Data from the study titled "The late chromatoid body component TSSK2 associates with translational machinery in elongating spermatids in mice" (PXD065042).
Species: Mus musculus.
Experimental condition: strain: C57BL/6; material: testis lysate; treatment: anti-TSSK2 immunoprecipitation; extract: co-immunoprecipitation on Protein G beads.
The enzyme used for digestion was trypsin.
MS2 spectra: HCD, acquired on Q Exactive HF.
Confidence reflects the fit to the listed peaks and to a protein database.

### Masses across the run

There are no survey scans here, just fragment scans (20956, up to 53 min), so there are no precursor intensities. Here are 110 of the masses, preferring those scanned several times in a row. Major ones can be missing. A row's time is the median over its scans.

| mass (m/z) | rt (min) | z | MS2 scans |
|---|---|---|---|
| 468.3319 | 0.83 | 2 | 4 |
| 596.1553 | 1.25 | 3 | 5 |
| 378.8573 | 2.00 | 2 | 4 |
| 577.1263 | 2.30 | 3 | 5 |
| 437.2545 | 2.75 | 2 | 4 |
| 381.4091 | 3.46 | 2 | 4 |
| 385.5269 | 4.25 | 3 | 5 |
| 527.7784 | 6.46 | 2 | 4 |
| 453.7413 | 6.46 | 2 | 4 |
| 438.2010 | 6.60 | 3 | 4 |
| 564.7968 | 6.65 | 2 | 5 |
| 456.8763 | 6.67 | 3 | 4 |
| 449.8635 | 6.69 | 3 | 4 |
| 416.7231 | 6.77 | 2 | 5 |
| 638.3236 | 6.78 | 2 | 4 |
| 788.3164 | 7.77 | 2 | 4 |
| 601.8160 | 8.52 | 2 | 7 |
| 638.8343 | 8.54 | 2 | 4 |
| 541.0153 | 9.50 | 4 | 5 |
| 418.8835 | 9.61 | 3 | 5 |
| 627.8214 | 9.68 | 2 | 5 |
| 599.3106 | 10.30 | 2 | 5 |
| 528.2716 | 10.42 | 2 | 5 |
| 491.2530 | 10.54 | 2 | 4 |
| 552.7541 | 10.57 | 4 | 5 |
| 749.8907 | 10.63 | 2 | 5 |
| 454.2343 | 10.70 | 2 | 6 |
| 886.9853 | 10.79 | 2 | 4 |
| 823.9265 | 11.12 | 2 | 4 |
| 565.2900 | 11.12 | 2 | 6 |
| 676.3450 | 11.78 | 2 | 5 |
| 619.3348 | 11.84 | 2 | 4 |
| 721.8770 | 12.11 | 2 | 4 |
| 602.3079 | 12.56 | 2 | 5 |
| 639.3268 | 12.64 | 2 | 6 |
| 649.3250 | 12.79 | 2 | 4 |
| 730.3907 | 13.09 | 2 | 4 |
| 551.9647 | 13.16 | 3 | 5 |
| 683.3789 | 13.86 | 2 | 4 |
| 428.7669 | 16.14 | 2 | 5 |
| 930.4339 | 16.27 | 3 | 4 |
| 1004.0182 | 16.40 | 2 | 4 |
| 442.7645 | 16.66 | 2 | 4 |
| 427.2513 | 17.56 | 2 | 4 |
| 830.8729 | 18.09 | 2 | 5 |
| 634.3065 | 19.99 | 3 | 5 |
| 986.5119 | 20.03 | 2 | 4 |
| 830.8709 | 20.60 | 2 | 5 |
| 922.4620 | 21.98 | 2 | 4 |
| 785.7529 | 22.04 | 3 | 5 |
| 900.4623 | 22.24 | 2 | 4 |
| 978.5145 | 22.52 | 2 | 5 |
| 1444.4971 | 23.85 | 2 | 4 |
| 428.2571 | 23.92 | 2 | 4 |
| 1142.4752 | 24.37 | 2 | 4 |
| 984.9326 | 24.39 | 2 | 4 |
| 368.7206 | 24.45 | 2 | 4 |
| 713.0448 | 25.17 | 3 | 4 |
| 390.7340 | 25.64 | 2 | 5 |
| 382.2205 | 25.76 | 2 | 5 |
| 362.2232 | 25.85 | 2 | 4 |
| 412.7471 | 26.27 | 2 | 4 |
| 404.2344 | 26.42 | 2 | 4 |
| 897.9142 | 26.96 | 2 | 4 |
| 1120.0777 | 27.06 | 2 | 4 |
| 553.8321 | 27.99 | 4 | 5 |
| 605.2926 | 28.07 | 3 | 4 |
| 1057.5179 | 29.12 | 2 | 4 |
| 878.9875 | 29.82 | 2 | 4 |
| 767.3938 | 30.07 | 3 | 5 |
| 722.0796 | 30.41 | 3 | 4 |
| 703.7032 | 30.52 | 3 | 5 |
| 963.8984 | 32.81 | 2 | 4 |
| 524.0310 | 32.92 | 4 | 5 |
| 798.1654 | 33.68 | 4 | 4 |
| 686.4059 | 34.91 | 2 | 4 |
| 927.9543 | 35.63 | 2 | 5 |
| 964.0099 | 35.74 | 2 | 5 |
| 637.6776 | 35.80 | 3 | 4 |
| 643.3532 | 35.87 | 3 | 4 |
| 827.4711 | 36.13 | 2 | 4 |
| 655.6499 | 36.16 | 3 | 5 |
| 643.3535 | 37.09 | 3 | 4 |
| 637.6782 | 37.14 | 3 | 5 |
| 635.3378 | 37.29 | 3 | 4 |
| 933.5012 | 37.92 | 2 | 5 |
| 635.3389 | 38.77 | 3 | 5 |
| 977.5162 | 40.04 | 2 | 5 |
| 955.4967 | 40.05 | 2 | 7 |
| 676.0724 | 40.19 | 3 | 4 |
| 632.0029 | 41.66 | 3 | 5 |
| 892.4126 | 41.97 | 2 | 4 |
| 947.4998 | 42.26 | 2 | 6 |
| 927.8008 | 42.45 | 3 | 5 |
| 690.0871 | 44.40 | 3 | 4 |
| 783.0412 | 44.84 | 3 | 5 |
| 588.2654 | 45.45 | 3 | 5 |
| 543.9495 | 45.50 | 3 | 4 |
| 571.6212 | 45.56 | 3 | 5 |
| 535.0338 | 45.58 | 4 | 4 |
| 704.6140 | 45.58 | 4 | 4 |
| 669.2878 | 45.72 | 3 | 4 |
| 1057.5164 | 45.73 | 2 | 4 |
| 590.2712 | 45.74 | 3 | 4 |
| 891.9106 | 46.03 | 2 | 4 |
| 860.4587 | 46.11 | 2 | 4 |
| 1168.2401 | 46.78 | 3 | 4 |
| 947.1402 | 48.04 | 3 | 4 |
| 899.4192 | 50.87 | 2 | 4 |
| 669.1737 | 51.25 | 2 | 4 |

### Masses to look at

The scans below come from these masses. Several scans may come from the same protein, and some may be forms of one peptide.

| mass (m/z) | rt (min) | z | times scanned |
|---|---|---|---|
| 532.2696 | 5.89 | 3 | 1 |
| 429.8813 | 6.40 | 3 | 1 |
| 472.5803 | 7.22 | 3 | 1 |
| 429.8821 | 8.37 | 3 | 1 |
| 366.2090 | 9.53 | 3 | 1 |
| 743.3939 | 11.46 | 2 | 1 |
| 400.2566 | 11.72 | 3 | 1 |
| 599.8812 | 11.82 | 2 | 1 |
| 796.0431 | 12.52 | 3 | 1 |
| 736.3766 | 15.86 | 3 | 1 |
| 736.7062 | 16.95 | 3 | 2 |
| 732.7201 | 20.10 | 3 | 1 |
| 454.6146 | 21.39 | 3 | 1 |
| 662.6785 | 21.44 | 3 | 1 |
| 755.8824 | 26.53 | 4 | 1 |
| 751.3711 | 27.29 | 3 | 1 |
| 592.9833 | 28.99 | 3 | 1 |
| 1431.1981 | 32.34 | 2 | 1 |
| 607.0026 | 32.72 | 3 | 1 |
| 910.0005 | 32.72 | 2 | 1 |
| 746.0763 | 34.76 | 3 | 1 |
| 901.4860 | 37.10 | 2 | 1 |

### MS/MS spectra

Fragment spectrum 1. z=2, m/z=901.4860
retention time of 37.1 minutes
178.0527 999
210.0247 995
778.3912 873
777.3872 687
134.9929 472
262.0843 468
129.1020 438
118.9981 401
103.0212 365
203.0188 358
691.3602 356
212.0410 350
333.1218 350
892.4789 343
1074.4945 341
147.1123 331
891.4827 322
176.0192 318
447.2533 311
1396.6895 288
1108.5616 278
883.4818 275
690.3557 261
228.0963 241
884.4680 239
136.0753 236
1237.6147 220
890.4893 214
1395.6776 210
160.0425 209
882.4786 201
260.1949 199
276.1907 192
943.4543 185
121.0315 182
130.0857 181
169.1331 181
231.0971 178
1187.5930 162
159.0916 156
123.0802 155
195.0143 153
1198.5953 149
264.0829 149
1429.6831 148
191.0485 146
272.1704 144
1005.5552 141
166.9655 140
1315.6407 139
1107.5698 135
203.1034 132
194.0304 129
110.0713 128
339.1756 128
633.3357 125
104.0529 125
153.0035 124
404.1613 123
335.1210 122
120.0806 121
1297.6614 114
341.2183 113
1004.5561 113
Labelled peaks: {"104.0529": "imm M", "129.1020": "y1-H2O", "130.0857": "y1-NH3", "136.0753": "imm Y", "147.1123": "y1", "260.1949": "y2", "339.1756": "b3", "892.4789": "p-H2O++", "943.4543": "b9", "1074.4945": "b10", "1187.5930": "b11", "1315.6407": "b12", "1429.6831": "b13"}
Peptide call: (-17.03)-QARPTYATAMLQNLLK
Probability correct: 99%
Runners-up: none

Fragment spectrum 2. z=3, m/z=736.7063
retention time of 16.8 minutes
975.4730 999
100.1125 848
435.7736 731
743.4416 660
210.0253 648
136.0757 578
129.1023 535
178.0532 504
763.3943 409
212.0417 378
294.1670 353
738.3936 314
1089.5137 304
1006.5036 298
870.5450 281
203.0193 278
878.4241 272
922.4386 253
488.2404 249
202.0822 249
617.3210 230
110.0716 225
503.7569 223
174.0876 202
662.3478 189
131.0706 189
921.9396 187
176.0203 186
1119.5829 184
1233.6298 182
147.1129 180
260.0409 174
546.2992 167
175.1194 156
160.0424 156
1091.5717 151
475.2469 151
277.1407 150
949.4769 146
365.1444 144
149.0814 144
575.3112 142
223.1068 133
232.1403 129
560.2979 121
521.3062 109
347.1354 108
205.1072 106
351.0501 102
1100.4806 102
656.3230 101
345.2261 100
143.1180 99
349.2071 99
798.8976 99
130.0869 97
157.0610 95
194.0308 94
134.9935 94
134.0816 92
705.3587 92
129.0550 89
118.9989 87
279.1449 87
Labelled peaks: {"110.0716": "imm H", "175.1194": "y1", "232.1403": "y2", "277.1407": "b2-NH3", "294.1670": "b2", "345.2261": "y3", "475.2469": "b9++", "488.2404": "y9++", "503.7569": "b10++", "560.2979": "b11++", "575.3112": "y5", "617.3210": "b12++", "662.3478": "y6", "763.3943": "y7", "878.4241": "y8", "949.4769": "b9", "975.4730": "y9", "1006.5036": "b10", "1089.5137": "y10", "1119.5829": "b11", "1233.6298": "b12"}
Peptide call: HRPGALTTN(+0.98)GINPDTSTEIGR
Probability correct: 90%
Runners-up: none

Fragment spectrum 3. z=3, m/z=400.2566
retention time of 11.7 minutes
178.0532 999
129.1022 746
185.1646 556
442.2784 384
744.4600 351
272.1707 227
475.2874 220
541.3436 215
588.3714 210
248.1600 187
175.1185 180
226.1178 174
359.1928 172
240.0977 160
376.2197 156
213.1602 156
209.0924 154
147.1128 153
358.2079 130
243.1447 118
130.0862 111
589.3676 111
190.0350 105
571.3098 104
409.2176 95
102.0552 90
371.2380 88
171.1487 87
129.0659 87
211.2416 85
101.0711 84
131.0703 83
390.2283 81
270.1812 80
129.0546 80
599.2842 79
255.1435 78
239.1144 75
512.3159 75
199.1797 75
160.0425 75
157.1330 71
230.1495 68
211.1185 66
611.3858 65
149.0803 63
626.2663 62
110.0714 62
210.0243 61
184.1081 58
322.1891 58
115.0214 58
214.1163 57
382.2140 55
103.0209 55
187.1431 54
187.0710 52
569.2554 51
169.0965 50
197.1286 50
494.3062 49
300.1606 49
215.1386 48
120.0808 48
Labelled peaks: {"101.0711": "imm Q", "129.1022": "y1-H2O", "130.0862": "y1-NH3", "147.1128": "y1", "185.1646": "a2", "213.1602": "b2", "230.1495": "y2-H2O", "248.1600": "y2", "270.1812": "int GVL", "358.2079": "y3-H2O", "359.1928": "y3-NH3", "376.2197": "y3", "475.2874": "y4", "494.3062": "b5-H2O", "512.3159": "b5", "588.3714": "y5", "611.3858": "b6", "744.4600": "y7"}
Peptide call: LVNKGVLVQTK
Probability correct: 99%
Runners-up: none

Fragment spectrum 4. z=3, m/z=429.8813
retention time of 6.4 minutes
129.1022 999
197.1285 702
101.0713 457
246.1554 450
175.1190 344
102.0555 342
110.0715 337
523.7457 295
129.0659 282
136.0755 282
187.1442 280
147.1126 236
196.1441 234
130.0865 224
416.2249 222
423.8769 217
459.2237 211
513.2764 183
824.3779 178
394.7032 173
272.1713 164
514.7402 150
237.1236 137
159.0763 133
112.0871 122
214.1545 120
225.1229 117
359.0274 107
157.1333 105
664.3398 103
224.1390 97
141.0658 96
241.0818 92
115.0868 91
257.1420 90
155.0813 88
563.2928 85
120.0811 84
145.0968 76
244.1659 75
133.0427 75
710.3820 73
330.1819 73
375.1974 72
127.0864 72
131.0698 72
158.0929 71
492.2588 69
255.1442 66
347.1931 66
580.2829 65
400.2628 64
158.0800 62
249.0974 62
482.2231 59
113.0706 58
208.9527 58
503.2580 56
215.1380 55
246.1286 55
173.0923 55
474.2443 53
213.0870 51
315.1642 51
Labelled peaks: {"101.0713": "a1", "102.0555": "imm E", "112.0871": "imm R-NH3", "158.0929": "y1-NH3", "175.1190": "y1", "214.1545": "a2", "224.1390": "b2-H2O", "225.1229": "b2-NH3", "246.1554": "y2", "330.1819": "y5++", "375.1974": "y3", "394.7032": "y6++", "423.8769": "p-H2O+++", "459.2237": "y7++", "482.2231": "b4-H2O", "503.2580": "y4", "514.7402": "y8-H2O++", "523.7457": "y8++", "580.2829": "y9++"}
Peptide call: QLEEERQEAR
Probability correct: 99%
Runners-up: none

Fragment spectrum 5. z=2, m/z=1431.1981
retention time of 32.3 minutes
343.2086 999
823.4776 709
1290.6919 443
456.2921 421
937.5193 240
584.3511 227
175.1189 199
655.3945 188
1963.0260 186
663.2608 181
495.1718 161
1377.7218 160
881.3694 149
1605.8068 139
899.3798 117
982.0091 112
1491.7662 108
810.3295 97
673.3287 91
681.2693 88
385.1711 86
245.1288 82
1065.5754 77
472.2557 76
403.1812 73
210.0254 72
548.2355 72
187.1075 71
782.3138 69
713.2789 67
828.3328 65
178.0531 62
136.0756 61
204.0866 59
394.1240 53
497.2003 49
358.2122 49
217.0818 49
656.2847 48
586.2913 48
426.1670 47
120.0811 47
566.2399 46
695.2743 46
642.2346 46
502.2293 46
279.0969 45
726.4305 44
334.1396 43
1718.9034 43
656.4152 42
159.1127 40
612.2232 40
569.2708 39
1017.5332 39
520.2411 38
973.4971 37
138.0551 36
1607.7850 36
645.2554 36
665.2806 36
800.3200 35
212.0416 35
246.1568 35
Labelled peaks: {"120.0811": "imm F", "136.0756": "imm Y", "159.1127": "a2", "175.1189": "y1", "187.1075": "b2", "217.0818": "int TD", "245.1288": "int PF", "246.1568": "y2", "279.0969": "int DY", "334.1396": "int DFA", "343.2086": "y3", "358.2122": "int PFL", "385.1711": "b4-H2O", "394.1240": "int DYD", "403.1812": "b4", "426.1670": "int YDF", "456.2921": "y4", "472.2557": "int PFLN", "495.1718": "int TDYD", "497.2003": "int YDFA", "548.2355": "b5-H2O", "566.2399": "b5", "584.3511": "y5", "655.3945": "y6", "663.2608": "b6-H2O", "673.3287": "int PFLNNS", "681.2693": "b6", "726.4305": "y7", "810.3295": "b7-H2O", "823.4776": "y8", "828.3328": "b7", "881.3694": "b8-H2O", "899.3798": "b8", "937.5193": "y9", "973.4971": "y18-NH3++", "982.0091": "y18++", "1017.5332": "y19++", "1065.5754": "y10", "1290.6919": "y12", "1377.7218": "y13", "1491.7662": "y14", "1605.8068": "y15", "1718.9034": "y16", "1963.0260": "y18"}
Peptide call: SVTDYDFAPFLNNSPQQNPAAQLPAR
Probability correct: 99%
Runners-up: none

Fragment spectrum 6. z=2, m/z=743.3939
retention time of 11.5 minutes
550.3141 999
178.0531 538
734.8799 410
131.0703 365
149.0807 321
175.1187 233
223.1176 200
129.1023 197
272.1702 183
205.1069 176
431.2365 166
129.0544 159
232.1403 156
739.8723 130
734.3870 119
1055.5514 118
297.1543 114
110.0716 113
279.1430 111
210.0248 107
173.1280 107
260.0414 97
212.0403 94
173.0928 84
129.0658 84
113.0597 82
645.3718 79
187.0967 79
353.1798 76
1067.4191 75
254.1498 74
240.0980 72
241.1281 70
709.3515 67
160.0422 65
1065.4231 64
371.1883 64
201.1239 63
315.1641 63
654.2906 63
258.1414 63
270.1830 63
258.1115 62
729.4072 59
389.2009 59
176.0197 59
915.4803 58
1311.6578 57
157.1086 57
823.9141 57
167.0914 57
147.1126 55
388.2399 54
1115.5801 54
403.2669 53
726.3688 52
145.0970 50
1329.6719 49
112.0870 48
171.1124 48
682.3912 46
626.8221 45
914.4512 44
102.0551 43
Labelled peaks: {"102.0551": "imm E", "112.0870": "imm R-NH3", "157.1086": "y1-H2O", "175.1187": "y1", "431.2365": "y4", "734.3870": "p-H2O++", "734.8799": "p-NH3++", "1055.5514": "b10", "1311.6578": "b13", "1329.6719": "y13"}
Peptide call: RLQGSSLPSEAANR
Probability correct: 60%
Runners-up: none

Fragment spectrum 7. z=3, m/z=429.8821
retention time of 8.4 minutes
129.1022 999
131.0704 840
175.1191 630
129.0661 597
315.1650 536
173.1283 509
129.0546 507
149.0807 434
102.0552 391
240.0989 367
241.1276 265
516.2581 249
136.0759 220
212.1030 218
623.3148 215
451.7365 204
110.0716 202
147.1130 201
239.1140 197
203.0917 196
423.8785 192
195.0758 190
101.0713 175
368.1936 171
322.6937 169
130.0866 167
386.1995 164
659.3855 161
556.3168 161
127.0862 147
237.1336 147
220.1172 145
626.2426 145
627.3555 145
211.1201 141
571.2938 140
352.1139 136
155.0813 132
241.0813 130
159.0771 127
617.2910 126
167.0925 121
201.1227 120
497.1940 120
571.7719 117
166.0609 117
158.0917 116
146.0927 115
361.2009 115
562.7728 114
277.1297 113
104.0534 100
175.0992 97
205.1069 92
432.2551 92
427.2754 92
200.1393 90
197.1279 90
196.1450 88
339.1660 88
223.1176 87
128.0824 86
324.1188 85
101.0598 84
Labelled peaks: {"101.0713": "a1", "102.0552": "imm E", "158.0917": "y1-NH3", "175.1191": "y1", "239.1140": "b2-H2O", "240.0989": "b2-NH3", "322.6937": "y5++", "423.8785": "p-H2O+++", "427.2754": "y3-NH3", "451.7365": "y7++", "497.1940": "b4-H2O", "516.2581": "y8++", "556.3168": "y4-NH3", "571.2938": "y9-H2O++", "571.7719": "y9-NH3++", "626.2426": "b5-H2O", "627.3555": "y5-NH3"}
Peptide call: QQEEEAERLR
Probability correct: 90%
Runners-up: none

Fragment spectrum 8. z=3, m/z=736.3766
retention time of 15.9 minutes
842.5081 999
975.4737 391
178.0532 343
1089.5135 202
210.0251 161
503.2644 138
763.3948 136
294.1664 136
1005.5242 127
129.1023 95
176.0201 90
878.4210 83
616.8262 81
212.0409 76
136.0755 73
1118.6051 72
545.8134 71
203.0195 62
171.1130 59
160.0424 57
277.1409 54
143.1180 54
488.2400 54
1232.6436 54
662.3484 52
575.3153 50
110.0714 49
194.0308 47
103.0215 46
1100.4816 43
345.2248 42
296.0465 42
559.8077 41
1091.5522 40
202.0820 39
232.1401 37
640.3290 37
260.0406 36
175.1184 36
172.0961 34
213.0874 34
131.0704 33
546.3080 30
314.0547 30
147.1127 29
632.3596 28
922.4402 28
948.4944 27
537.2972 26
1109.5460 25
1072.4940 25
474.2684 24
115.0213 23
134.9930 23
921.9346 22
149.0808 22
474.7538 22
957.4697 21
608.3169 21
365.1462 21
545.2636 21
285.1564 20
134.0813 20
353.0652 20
Relative to scan 2, this peptide measures about 0.99 Da lighter. Shared peaks include scan 2's y3, y5, y6, y7, y8, y9, y9++ and y10. Shifted by that mass, divided by the ion's charge: scan 2's b9 to 948.4944, b9++ to 474.7538, b10 to 1005.5242, b10++ to 503.2644, b11 to 1118.6051.
Labelled peaks: {"110.0714": "imm H", "143.1180": "int GI-CO", "171.1130": "int GI", "175.1184": "y1", "213.0874": "int PD", "232.1401": "y2", "277.1409": "b2-NH3", "285.1564": "int NGI", "294.1664": "b2", "345.2248": "y3", "474.2684": "y4", "474.7538": "b9++", "488.2400": "y9++", "503.2644": "b10++", "545.2636": "y10++", "559.8077": "b11++", "575.3153": "y5", "608.3169": "b12-NH3++", "616.8262": "b12++", "632.3596": "b6", "662.3484": "y6", "763.3948": "y7", "878.4210": "y8", "948.4944": "b9", "957.4697": "y19++", "975.4737": "y9", "1005.5242": "b10", "1072.4940": "y10-NH3", "1089.5135": "y10", "1118.6051": "b11", "1232.6436": "b12"}
Peptide call: HRPGALTTNGINPDTSTEIGR
Probability correct: 99%
Runners-up: none

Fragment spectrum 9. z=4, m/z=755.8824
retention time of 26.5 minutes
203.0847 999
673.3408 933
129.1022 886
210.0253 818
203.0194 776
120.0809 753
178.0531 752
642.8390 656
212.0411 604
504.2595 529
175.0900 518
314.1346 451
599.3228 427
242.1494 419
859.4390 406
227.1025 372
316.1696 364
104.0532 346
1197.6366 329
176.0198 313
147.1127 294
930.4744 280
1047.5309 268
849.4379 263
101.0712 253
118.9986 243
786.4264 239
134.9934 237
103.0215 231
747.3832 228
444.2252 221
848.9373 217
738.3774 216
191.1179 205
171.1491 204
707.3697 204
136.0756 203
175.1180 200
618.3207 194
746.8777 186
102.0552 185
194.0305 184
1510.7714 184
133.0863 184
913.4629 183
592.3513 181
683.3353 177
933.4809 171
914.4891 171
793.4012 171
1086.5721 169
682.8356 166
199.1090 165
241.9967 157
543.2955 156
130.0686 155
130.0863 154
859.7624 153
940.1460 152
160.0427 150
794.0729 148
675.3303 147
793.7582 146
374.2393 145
Labelled peaks: {"101.0712": "imm Q", "102.0552": "imm E", "104.0532": "imm M", "120.0809": "imm F", "129.1022": "y1-H2O", "130.0863": "y1-NH3", "147.1127": "y1", "175.0900": "a2", "199.1090": "int PE-CO", "203.0847": "b2", "227.1025": "int PE", "242.1494": "int IQ", "314.1346": "int PES", "316.1696": "b3", "374.2393": "y3", "444.2252": "b4", "504.2595": "y14+++", "543.2955": "b5", "592.3513": "y5", "599.3228": "y11++", "642.8390": "y12++", "746.8777": "y14-H2O++", "747.3832": "y14-NH3++", "786.4264": "b7", "848.9373": "y16++", "849.4379": "y16++ isotope", "859.4390": "y23+++", "913.4629": "y17++", "933.4809": "b8", "1047.5309": "b9", "1197.6366": "y11", "1510.7714": "y14"}
Peptide call: MAIQVDKFNFESVPESPGEKGHFANLK isolated at M+1
Probability correct: 99%
Runners-up: none

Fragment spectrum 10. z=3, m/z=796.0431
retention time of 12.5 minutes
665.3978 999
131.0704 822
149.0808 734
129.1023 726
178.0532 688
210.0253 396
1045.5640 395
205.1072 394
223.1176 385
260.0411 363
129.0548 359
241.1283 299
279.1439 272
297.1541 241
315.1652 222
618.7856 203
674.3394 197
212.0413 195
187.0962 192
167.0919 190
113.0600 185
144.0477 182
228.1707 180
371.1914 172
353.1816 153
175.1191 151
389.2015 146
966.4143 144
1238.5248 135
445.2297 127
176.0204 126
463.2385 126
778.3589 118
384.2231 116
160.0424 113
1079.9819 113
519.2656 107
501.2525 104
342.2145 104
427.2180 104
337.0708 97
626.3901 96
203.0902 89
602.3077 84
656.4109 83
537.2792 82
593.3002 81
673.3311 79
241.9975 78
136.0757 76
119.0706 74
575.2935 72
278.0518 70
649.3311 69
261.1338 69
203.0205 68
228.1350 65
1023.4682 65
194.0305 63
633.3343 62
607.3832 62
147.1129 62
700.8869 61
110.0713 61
Labelled peaks: {"136.0757": "imm Y", "175.1191": "y1", "228.1707": "b2", "342.2145": "b3", "674.3394": "y5", "966.4143": "y17++", "1079.9819": "y19++", "1238.5248": "y10"}
Peptide call: VKNIGYESASVSSTC(+57.02)EPC(+57.02)KNR
Probability correct: 90%
Runners-up: none

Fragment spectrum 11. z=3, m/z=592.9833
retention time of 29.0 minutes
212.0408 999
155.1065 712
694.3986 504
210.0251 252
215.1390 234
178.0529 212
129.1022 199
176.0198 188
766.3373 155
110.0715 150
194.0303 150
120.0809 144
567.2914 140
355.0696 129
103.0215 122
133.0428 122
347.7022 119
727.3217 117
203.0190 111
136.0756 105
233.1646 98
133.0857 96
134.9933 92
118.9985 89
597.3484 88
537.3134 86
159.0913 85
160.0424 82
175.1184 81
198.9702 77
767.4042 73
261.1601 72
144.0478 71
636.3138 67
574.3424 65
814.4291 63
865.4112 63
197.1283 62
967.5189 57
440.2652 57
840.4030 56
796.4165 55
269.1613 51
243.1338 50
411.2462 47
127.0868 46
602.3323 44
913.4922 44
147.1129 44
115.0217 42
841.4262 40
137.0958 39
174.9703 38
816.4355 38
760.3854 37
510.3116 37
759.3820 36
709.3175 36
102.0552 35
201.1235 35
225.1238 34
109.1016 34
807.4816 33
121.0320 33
Labelled peaks: {"102.0552": "a1", "110.0715": "imm H", "133.0428": "imm C(cam)", "159.0913": "imm W", "175.1184": "y1", "215.1390": "a2", "225.1238": "b2-H2O", "243.1338": "b2", "347.7022": "y6++", "411.2462": "y3", "510.3116": "y4", "567.2914": "int PPSWV", "597.3484": "y5", "694.3986": "y6", "727.3217": "int PPSWVC(+57.02)", "767.4042": "y13++", "807.4816": "y7", "967.5189": "y8"}
Peptide call: ELPPSWVC(+57.02)LPSVHVR isolated at M+1
Probability correct: 99%
Runners-up: none

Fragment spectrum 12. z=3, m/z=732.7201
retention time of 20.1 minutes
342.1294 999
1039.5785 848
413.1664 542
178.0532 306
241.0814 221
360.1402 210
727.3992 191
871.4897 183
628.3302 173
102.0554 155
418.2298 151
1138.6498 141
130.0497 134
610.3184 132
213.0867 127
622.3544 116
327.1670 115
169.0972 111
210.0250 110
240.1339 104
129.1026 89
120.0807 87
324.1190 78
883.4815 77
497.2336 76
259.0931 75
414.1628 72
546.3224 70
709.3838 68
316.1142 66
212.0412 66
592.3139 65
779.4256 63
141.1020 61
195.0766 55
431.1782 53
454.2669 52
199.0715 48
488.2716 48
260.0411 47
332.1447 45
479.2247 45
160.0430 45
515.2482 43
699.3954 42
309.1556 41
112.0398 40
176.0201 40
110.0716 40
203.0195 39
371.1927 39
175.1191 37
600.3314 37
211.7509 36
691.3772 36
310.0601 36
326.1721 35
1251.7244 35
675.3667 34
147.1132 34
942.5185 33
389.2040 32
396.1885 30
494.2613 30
Labelled peaks: {"102.0554": "a1", "129.1026": "y1-H2O", "130.0497": "b1", "141.1020": "int AP-CO", "147.1132": "y1", "169.0972": "int AP", "240.1339": "int APA", "241.0814": "b2-H2O", "259.0931": "b2", "326.1721": "int PVE", "327.1670": "int PAAS", "332.1447": "a3", "342.1294": "b3-H2O", "360.1402": "b3", "389.2040": "int SSTL", "413.1664": "b4-H2O", "418.2298": "y4", "431.1782": "b4", "454.2669": "int PVEK", "494.2613": "int PAPVE", "515.2482": "int PAASST", "546.3224": "y5", "622.3544": "int PAPVEK", "675.3667": "y6", "871.4897": "y8", "883.4815": "y18++", "942.5185": "y9", "1039.5785": "y10", "1138.6498": "y11", "1251.7244": "y12"}
Peptide call: (+42.01)-SETAPAASSTLVPAPVEKPSSK
Probability correct: 99%
Runners-up: none

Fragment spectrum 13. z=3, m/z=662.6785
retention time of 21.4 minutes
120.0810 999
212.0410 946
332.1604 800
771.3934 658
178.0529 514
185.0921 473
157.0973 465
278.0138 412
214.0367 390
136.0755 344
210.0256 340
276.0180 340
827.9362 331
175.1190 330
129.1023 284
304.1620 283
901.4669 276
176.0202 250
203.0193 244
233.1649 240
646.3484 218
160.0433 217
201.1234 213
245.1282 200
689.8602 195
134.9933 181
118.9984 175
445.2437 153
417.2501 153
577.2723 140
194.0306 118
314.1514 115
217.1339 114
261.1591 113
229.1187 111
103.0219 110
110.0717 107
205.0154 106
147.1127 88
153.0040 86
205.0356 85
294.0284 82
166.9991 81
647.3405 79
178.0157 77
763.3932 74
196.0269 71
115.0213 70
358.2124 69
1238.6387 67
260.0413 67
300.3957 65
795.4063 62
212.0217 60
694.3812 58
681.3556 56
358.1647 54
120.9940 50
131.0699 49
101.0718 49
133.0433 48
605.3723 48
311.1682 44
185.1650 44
Labelled peaks: {"110.0717": "imm H", "120.0810": "imm F", "136.0755": "imm Y", "157.0973": "a2", "175.1190": "y1", "185.0921": "b2", "217.1339": "int PF-CO", "233.1649": "int FI-CO", "245.1282": "int PF", "261.1591": "int FI", "304.1620": "y2", "314.1514": "b3-H2O", "332.1604": "b3", "358.2124": "int PFI", "417.2501": "a4", "445.2437": "b4", "646.3484": "y11++", "681.3556": "y12-NH3++", "689.8602": "y12++", "771.3934": "y13++", "827.9362": "y14++", "901.4669": "y15++"}
Peptide call: SPFIYSPIIAHNRGEER
Probability correct: 90%
Runners-up: none

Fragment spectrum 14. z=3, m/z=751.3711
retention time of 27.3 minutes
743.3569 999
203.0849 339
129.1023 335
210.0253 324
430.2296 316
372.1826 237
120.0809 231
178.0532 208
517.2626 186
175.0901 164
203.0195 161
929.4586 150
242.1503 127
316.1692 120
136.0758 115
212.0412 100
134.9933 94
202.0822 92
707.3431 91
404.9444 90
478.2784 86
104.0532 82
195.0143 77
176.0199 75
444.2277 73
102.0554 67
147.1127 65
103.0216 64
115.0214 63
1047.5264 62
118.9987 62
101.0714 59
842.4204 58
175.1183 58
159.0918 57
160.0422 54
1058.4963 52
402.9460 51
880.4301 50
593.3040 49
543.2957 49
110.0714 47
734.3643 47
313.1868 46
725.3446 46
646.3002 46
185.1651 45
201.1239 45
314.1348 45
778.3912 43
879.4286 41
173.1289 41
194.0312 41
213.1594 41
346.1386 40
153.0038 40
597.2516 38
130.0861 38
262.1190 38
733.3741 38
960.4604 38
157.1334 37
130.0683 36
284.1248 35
Labelled peaks: {"101.0714": "imm Q", "102.0554": "imm E", "104.0532": "imm M", "120.0809": "imm F", "129.1023": "y1-H2O", "130.0683": "y2-NH3++", "130.0861": "y1-NH3", "147.1127": "y1", "175.0901": "a2", "203.0849": "b2", "242.1503": "int IQ", "262.1190": "int FN", "284.1248": "int PGE", "313.1868": "int AIQ", "314.1348": "int PES", "316.1692": "b3", "372.1826": "y7++", "430.2296": "y4", "444.2277": "b4", "517.2626": "y5", "543.2957": "b5", "597.2516": "int PESPGE", "646.3002": "y6", "725.3446": "y7-H2O", "743.3569": "y7", "842.4204": "y8", "929.4586": "y9", "960.4604": "b17++", "1047.5264": "b9", "1058.4963": "y10"}
Peptide call: MAIQVDKFNFESVPESPGEK
Probability correct: 99%
Runners-up: none

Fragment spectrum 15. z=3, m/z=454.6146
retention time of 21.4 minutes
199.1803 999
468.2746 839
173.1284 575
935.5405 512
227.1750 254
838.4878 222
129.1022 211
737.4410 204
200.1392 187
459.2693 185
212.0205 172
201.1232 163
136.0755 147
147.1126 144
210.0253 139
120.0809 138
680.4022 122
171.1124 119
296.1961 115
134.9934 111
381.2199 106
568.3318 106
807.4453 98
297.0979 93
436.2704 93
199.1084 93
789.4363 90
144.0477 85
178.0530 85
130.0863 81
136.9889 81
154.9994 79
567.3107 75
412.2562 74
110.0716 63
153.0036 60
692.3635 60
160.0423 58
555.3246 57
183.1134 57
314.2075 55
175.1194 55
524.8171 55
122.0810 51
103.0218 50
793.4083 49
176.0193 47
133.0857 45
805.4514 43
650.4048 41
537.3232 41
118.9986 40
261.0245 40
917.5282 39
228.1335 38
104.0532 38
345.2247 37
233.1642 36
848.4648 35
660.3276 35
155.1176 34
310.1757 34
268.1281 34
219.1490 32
Labelled peaks: {"110.0716": "imm H", "129.1022": "y1-H2O", "130.0863": "y1-NH3", "147.1126": "y1", "171.1124": "int PT-CO", "173.1284": "int LS-CO", "183.1134": "int LS-H2O", "199.1084": "int PT", "199.1803": "a2", "201.1232": "int LS", "227.1750": "b2", "296.1961": "b3-H2O", "314.2075": "b3", "381.2199": "y3", "459.2693": "y8-H2O++", "468.2746": "y8++", "524.8171": "y9++", "537.3232": "y4", "555.3246": "int PTSLR", "568.3318": "y10++", "650.4048": "y5", "737.4410": "y6", "838.4878": "y7", "917.5282": "y8-H2O", "935.5405": "y8"}
Peptide call: LLSLPTSLRPHK
Probability correct: 99%
Runners-up: none

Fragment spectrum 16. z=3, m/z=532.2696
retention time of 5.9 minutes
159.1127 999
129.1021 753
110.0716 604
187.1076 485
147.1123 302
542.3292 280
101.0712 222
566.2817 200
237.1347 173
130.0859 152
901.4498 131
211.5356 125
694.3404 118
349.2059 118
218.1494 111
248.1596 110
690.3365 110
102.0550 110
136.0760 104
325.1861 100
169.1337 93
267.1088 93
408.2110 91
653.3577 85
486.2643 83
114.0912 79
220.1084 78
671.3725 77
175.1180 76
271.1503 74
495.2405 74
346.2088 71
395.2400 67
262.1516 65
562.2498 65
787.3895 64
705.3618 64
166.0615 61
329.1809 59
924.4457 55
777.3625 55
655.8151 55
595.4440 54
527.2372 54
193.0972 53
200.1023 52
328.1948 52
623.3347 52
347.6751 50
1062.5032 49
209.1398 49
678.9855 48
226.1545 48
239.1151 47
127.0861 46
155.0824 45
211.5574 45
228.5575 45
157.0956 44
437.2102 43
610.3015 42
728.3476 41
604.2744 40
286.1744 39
Labelled peaks: {"101.0712": "imm Q", "102.0550": "imm E", "110.0716": "imm H", "129.1021": "y1-H2O", "130.0859": "y1-NH3", "147.1123": "y1", "218.1494": "y2", "239.1151": "b4-H2O++", "271.1503": "b2", "325.1861": "int PVQ", "329.1809": "y3-NH3", "346.2088": "y3", "347.6751": "b6++", "408.2110": "b3", "495.2405": "b4", "527.2372": "b9++", "542.3292": "y5", "566.2817": "b5", "653.3577": "y6-H2O", "671.3725": "y6", "694.3404": "b6", "777.3625": "b7-H2O", "901.4498": "y8", "924.4457": "b8"}
Peptide call: NRHSAQTEEPVQAK
Probability correct: 99%
Runners-up: none

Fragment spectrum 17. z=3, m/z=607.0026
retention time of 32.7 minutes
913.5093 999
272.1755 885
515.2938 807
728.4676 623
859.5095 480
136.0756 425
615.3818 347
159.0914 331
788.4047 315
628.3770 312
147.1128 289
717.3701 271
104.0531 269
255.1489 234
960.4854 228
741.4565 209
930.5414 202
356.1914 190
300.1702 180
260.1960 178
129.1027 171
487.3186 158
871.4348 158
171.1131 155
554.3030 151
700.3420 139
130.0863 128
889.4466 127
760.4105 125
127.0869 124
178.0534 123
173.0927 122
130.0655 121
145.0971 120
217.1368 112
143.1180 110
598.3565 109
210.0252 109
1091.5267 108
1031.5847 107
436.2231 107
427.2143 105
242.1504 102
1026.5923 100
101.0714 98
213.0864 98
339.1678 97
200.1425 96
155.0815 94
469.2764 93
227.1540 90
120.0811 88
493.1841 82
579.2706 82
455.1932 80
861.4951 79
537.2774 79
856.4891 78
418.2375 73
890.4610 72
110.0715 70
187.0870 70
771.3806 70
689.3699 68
Against scan 1, the neutral mass is about 17.03 Da heavier. Shared peaks include that scan's y1 and y2. Shifted by that mass: that scan's b9 to 960.4854, b10 to 1091.5267.
Labelled peaks: {"101.0714": "a1", "104.0531": "imm M", "129.1027": "y1-H2O", "130.0863": "y1-NH3", "136.0756": "imm Y", "145.0971": "int AT-CO", "147.1128": "y1", "155.0815": "int AT-H2O", "173.0927": "int AT", "242.1504": "int LQ", "260.1960": "y2", "356.1914": "int LQN", "436.2231": "b4-NH3", "469.2764": "int LQNL", "487.3186": "y4", "537.2774": "b5-NH3", "554.3030": "b5", "598.3565": "y5-NH3", "615.3818": "y5", "689.3699": "a6", "700.3420": "b6-NH3", "717.3701": "b6", "728.4676": "y6", "760.4105": "a7", "771.3806": "b7-NH3", "788.4047": "b7", "859.5095": "y7", "871.4348": "b8-H2O", "889.4466": "b8", "913.5093": "y8-NH3", "930.5414": "y8", "960.4854": "b9", "1031.5847": "y9", "1091.5267": "b10"}
Peptide call: QARPTYATAMLQNLLK
Probability correct: 99%
Runners-up: none

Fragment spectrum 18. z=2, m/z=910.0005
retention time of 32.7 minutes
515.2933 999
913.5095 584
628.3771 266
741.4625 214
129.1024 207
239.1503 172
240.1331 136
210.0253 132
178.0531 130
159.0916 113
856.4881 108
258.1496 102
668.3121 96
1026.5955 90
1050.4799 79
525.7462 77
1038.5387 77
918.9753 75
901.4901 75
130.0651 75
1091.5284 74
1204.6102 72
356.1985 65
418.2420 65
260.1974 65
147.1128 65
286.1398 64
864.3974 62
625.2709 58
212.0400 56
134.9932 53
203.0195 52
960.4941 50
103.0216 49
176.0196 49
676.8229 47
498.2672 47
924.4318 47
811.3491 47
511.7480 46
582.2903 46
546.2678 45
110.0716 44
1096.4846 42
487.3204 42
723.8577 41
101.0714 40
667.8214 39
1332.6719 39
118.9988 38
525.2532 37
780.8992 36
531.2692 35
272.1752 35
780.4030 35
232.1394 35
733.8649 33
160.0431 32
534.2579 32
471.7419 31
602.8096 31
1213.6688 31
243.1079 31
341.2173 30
Same neutral mass as scan 17, at another charge and at about the same time. The peaks in common include scan 17's b9, b10, y1, y2 and y4.
Labelled peaks: {"101.0714": "a1", "129.1024": "y1-H2O", "147.1128": "y1", "260.1974": "y2", "341.2173": "int NLL", "471.7419": "b9-H2O++", "487.3204": "y4", "534.2579": "int PTYAT", "546.2678": "b10++", "602.8096": "b11++", "723.8577": "b13++", "780.4030": "b14++", "780.8992": "b14++ isotope", "901.4901": "p-NH3++", "913.5095": "y8-NH3", "960.4941": "b9", "1091.5284": "b10", "1204.6102": "b11", "1332.6719": "b12"}
Peptide call: QARPTYATAMLQNLLK
Probability correct: 99%
Runners-up: none

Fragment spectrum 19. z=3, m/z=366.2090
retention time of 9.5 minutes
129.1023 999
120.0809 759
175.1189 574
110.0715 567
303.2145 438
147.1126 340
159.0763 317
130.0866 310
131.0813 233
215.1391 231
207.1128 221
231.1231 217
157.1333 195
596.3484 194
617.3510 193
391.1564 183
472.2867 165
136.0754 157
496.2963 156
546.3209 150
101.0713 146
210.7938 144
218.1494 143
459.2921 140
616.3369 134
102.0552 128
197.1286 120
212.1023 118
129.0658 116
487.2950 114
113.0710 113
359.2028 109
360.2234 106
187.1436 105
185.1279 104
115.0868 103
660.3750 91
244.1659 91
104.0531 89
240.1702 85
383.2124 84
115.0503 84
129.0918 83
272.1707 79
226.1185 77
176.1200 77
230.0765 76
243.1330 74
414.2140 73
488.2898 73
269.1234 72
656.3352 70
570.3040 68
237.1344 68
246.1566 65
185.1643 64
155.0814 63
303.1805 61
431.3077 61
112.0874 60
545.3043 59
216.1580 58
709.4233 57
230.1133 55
Labelled peaks: {"110.0715": "imm H", "129.1023": "y1-H2O", "130.0866": "y1-NH3", "131.0813": "a2", "147.1126": "y1", "159.0763": "b2", "212.1023": "b3-H2O", "218.1494": "y2", "230.1133": "b3", "360.2234": "y4", "459.2921": "y5", "596.3484": "y6"}
Peptide call: TGASALHVAAAK
Probability correct: 99%
Runners-up: none

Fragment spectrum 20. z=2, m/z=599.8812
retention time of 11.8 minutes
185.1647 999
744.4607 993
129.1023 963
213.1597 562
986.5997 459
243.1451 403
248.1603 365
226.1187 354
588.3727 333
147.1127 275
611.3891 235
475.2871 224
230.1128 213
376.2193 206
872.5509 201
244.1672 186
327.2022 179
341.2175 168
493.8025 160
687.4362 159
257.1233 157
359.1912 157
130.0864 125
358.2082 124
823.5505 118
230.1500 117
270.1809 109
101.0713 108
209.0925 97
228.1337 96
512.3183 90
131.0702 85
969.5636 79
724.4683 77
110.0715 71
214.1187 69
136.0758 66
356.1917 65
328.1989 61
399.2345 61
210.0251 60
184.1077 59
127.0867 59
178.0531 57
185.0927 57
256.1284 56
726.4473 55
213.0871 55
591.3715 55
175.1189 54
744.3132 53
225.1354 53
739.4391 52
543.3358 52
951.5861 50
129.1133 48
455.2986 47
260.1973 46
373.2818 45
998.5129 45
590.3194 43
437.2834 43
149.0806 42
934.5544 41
Same neutral mass as scan 3, in a different charge state and at about the same time. Recurring here: that scan's b5, b6, y1, y2, y3, y4, y5 and y7.
Labelled peaks: {"101.0713": "imm Q", "129.1023": "y1-H2O", "130.0864": "y1-NH3", "147.1127": "y1", "185.1647": "a2", "213.1597": "b2", "214.1187": "int VN", "228.1337": "int VQ", "230.1128": "int QT", "230.1500": "y2-H2O", "243.1451": "int NK", "248.1603": "y2", "270.1809": "int GVL", "327.2022": "b3", "341.2175": "int LVQ", "358.2082": "y3-H2O", "359.1912": "y3-NH3", "376.2193": "y3", "399.2345": "int VNKG", "437.2834": "b4-H2O", "455.2986": "b4", "475.2871": "y4", "493.8025": "y9++", "512.3183": "b5", "543.3358": "y10++", "588.3727": "y5", "591.3715": "p-NH3++", "611.3891": "b6", "687.4362": "y6", "724.4683": "b7", "726.4473": "y7-H2O", "744.4607": "y7", "872.5509": "y8", "969.5636": "y9-NH3", "986.5997": "y9"}
Peptide call: LVNKGVLVQTK
Probability correct: 99%
Runners-up: none

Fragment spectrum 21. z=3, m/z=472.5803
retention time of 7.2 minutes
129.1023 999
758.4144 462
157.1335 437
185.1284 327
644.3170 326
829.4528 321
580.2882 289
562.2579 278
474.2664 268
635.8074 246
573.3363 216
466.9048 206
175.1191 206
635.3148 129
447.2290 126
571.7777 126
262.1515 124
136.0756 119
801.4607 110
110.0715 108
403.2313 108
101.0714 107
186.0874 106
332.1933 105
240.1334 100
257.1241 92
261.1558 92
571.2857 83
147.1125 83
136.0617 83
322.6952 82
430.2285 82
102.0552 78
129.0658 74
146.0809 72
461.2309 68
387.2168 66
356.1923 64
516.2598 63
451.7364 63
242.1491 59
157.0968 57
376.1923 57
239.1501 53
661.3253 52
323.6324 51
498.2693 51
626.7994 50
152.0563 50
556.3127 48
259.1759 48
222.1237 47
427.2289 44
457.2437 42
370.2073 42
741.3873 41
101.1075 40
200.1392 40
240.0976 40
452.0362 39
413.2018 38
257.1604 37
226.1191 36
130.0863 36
Relative to scan 7, this peptide measures about 128.09 Da heavier. Shared peaks include that scan's y1, y5++, y7++ and y8++.
Labelled peaks: {"101.0714": "imm Q", "101.1075": "a1", "102.0552": "imm E", "175.1191": "y1", "239.1501": "b2-H2O", "240.1334": "b2-NH3", "257.1604": "b2", "322.6952": "y5++", "387.2168": "y6++", "451.7364": "y7++", "466.9048": "p-NH3+++", "516.2598": "y8++", "571.2857": "y9-H2O++", "571.7777": "y9-NH3++", "580.2882": "y9++", "635.3148": "y10-H2O++", "635.8074": "y10-NH3++", "644.3170": "y10++"}
Peptide call: KQQEEEAERLR
Probability correct: 99%
Runners-up: none
Likely co-fragmented peptide: IAGQVAAANK/2 at m/z 471.77, with y1 147.1125, b2 185.1284, b3 242.1491, y2 261.1558, y3 332.1933, b4 370.2073, y4 403.2313, y5 474.2664, y6 573.3363, y8 758.4144, y9 829.4528

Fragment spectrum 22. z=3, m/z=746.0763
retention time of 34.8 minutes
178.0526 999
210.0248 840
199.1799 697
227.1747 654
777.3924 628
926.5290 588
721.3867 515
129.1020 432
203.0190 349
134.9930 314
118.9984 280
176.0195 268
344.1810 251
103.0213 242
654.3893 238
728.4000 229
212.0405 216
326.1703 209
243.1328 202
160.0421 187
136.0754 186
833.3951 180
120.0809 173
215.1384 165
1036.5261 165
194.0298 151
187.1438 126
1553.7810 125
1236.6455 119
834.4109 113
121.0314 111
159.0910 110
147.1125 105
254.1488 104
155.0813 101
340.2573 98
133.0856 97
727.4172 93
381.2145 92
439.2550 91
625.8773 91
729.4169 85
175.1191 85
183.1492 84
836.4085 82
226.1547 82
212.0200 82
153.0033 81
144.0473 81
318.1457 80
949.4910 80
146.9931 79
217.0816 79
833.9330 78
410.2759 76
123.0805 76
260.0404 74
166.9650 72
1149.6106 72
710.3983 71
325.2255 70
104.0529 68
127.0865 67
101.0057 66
Labelled peaks: {"120.0809": "imm F", "129.1020": "y1-H2O", "136.0754": "imm Y", "147.1125": "y1", "199.1799": "a2", "227.1747": "b2", "318.1457": "int PGY", "326.1703": "int LDP", "340.2573": "b3", "344.1810": "int LET", "381.2145": "y3", "721.3867": "y6", "777.3924": "y14++", "833.9330": "y15++", "836.4085": "y7", "949.4910": "y8", "1036.5261": "y9", "1149.6106": "y10", "1236.6455": "y11", "1553.7810": "y14"}
Peptide call: LLLETLPGYSLSLDPKDFSK
Probability correct: 99%
Runners-up: none

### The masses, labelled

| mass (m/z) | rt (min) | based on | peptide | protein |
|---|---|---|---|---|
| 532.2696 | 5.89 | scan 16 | NRHSAQTEEPVQAK | Pcm1 |
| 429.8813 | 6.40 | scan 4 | QLEEERQEAR | Trappc9 |
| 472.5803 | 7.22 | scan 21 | KQQEEEAERLR | Myo6 |
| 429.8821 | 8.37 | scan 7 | QQEEEAERLR | Myo6 |
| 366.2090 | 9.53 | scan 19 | TGASALHVAAAK | Ppp1r12c |
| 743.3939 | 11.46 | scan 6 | RLQGSSLPSEAANR (uncertain) | Trappc9, if the peptide is right |
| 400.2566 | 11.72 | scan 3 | LVNKGVLVQTK | H1-6 |
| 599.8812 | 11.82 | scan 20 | LVNKGVLVQTK | H1-6 |
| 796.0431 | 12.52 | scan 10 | VKNIGYESASVSSTC(+57.02)EPC(+57.02)KNR | Pcm1 |
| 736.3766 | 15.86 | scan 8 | HRPGALTTNGINPDTSTEIGR | a variant or close relative of Trappc9 |
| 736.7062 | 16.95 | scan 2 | HRPGALTTN(+0.98)GINPDTSTEIGR | a variant or close relative of Trappc9 |
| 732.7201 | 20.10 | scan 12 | (+42.01)-SETAPAASSTLVPAPVEKPSSK | H1-6 |
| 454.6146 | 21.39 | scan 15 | LLSLPTSLRPHK | Trappc9 |
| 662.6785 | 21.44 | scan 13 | SPFIYSPIIAHNRGEER | Trappc9 |
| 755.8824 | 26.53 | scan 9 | MAIQVDKFNFESVPESPGEKGHFANLK isolated at M+1 | Trappc9 |
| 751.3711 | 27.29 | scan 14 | MAIQVDKFNFESVPESPGEK | Trappc9 |
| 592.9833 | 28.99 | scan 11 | ELPPSWVC(+57.02)LPSVHVR isolated at M+1 | Trappc9 |
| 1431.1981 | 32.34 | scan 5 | SVTDYDFAPFLNNSPQQNPAAQLPAR | Myo6 |
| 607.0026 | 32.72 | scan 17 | QARPTYATAMLQNLLK | Myo6 |
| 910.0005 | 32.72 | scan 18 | QARPTYATAMLQNLLK | Myo6 |
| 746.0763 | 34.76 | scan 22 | LLLETLPGYSLSLDPKDFSK | Trappc9 |
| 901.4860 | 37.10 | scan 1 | (-17.03)-QARPTYATAMLQNLLK | Myo6 |

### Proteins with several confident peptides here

- Scans 1, 5, 7, 17, 18 and 21: 4 peptides of Unconventional myosin-VI (Myo6, Q64331). These scans cover residues 917-927, 1110-1135 and 1247-1262 of its 1262 residues.
- Scans 2, 4, 8, 9, 11, 13, 14, 15 and 22: 8 peptides of Trafficking protein particle complex subunit 9 (Trappc9, Q3U0M1) or of its close relatives. Scan 6 may belong here too.
- Scans 3, 12 and 20: 2 peptides of Histone H1t (H1-6, Q07133). These scans cover residues 2-23 and 89-99 of its 208 residues.
- Scans 10 and 16: 2 peptides of Pericentriolar material 1 protein (Pcm1, Q9R0L6). These scans cover residues 1308-1342 of its 2025 residues.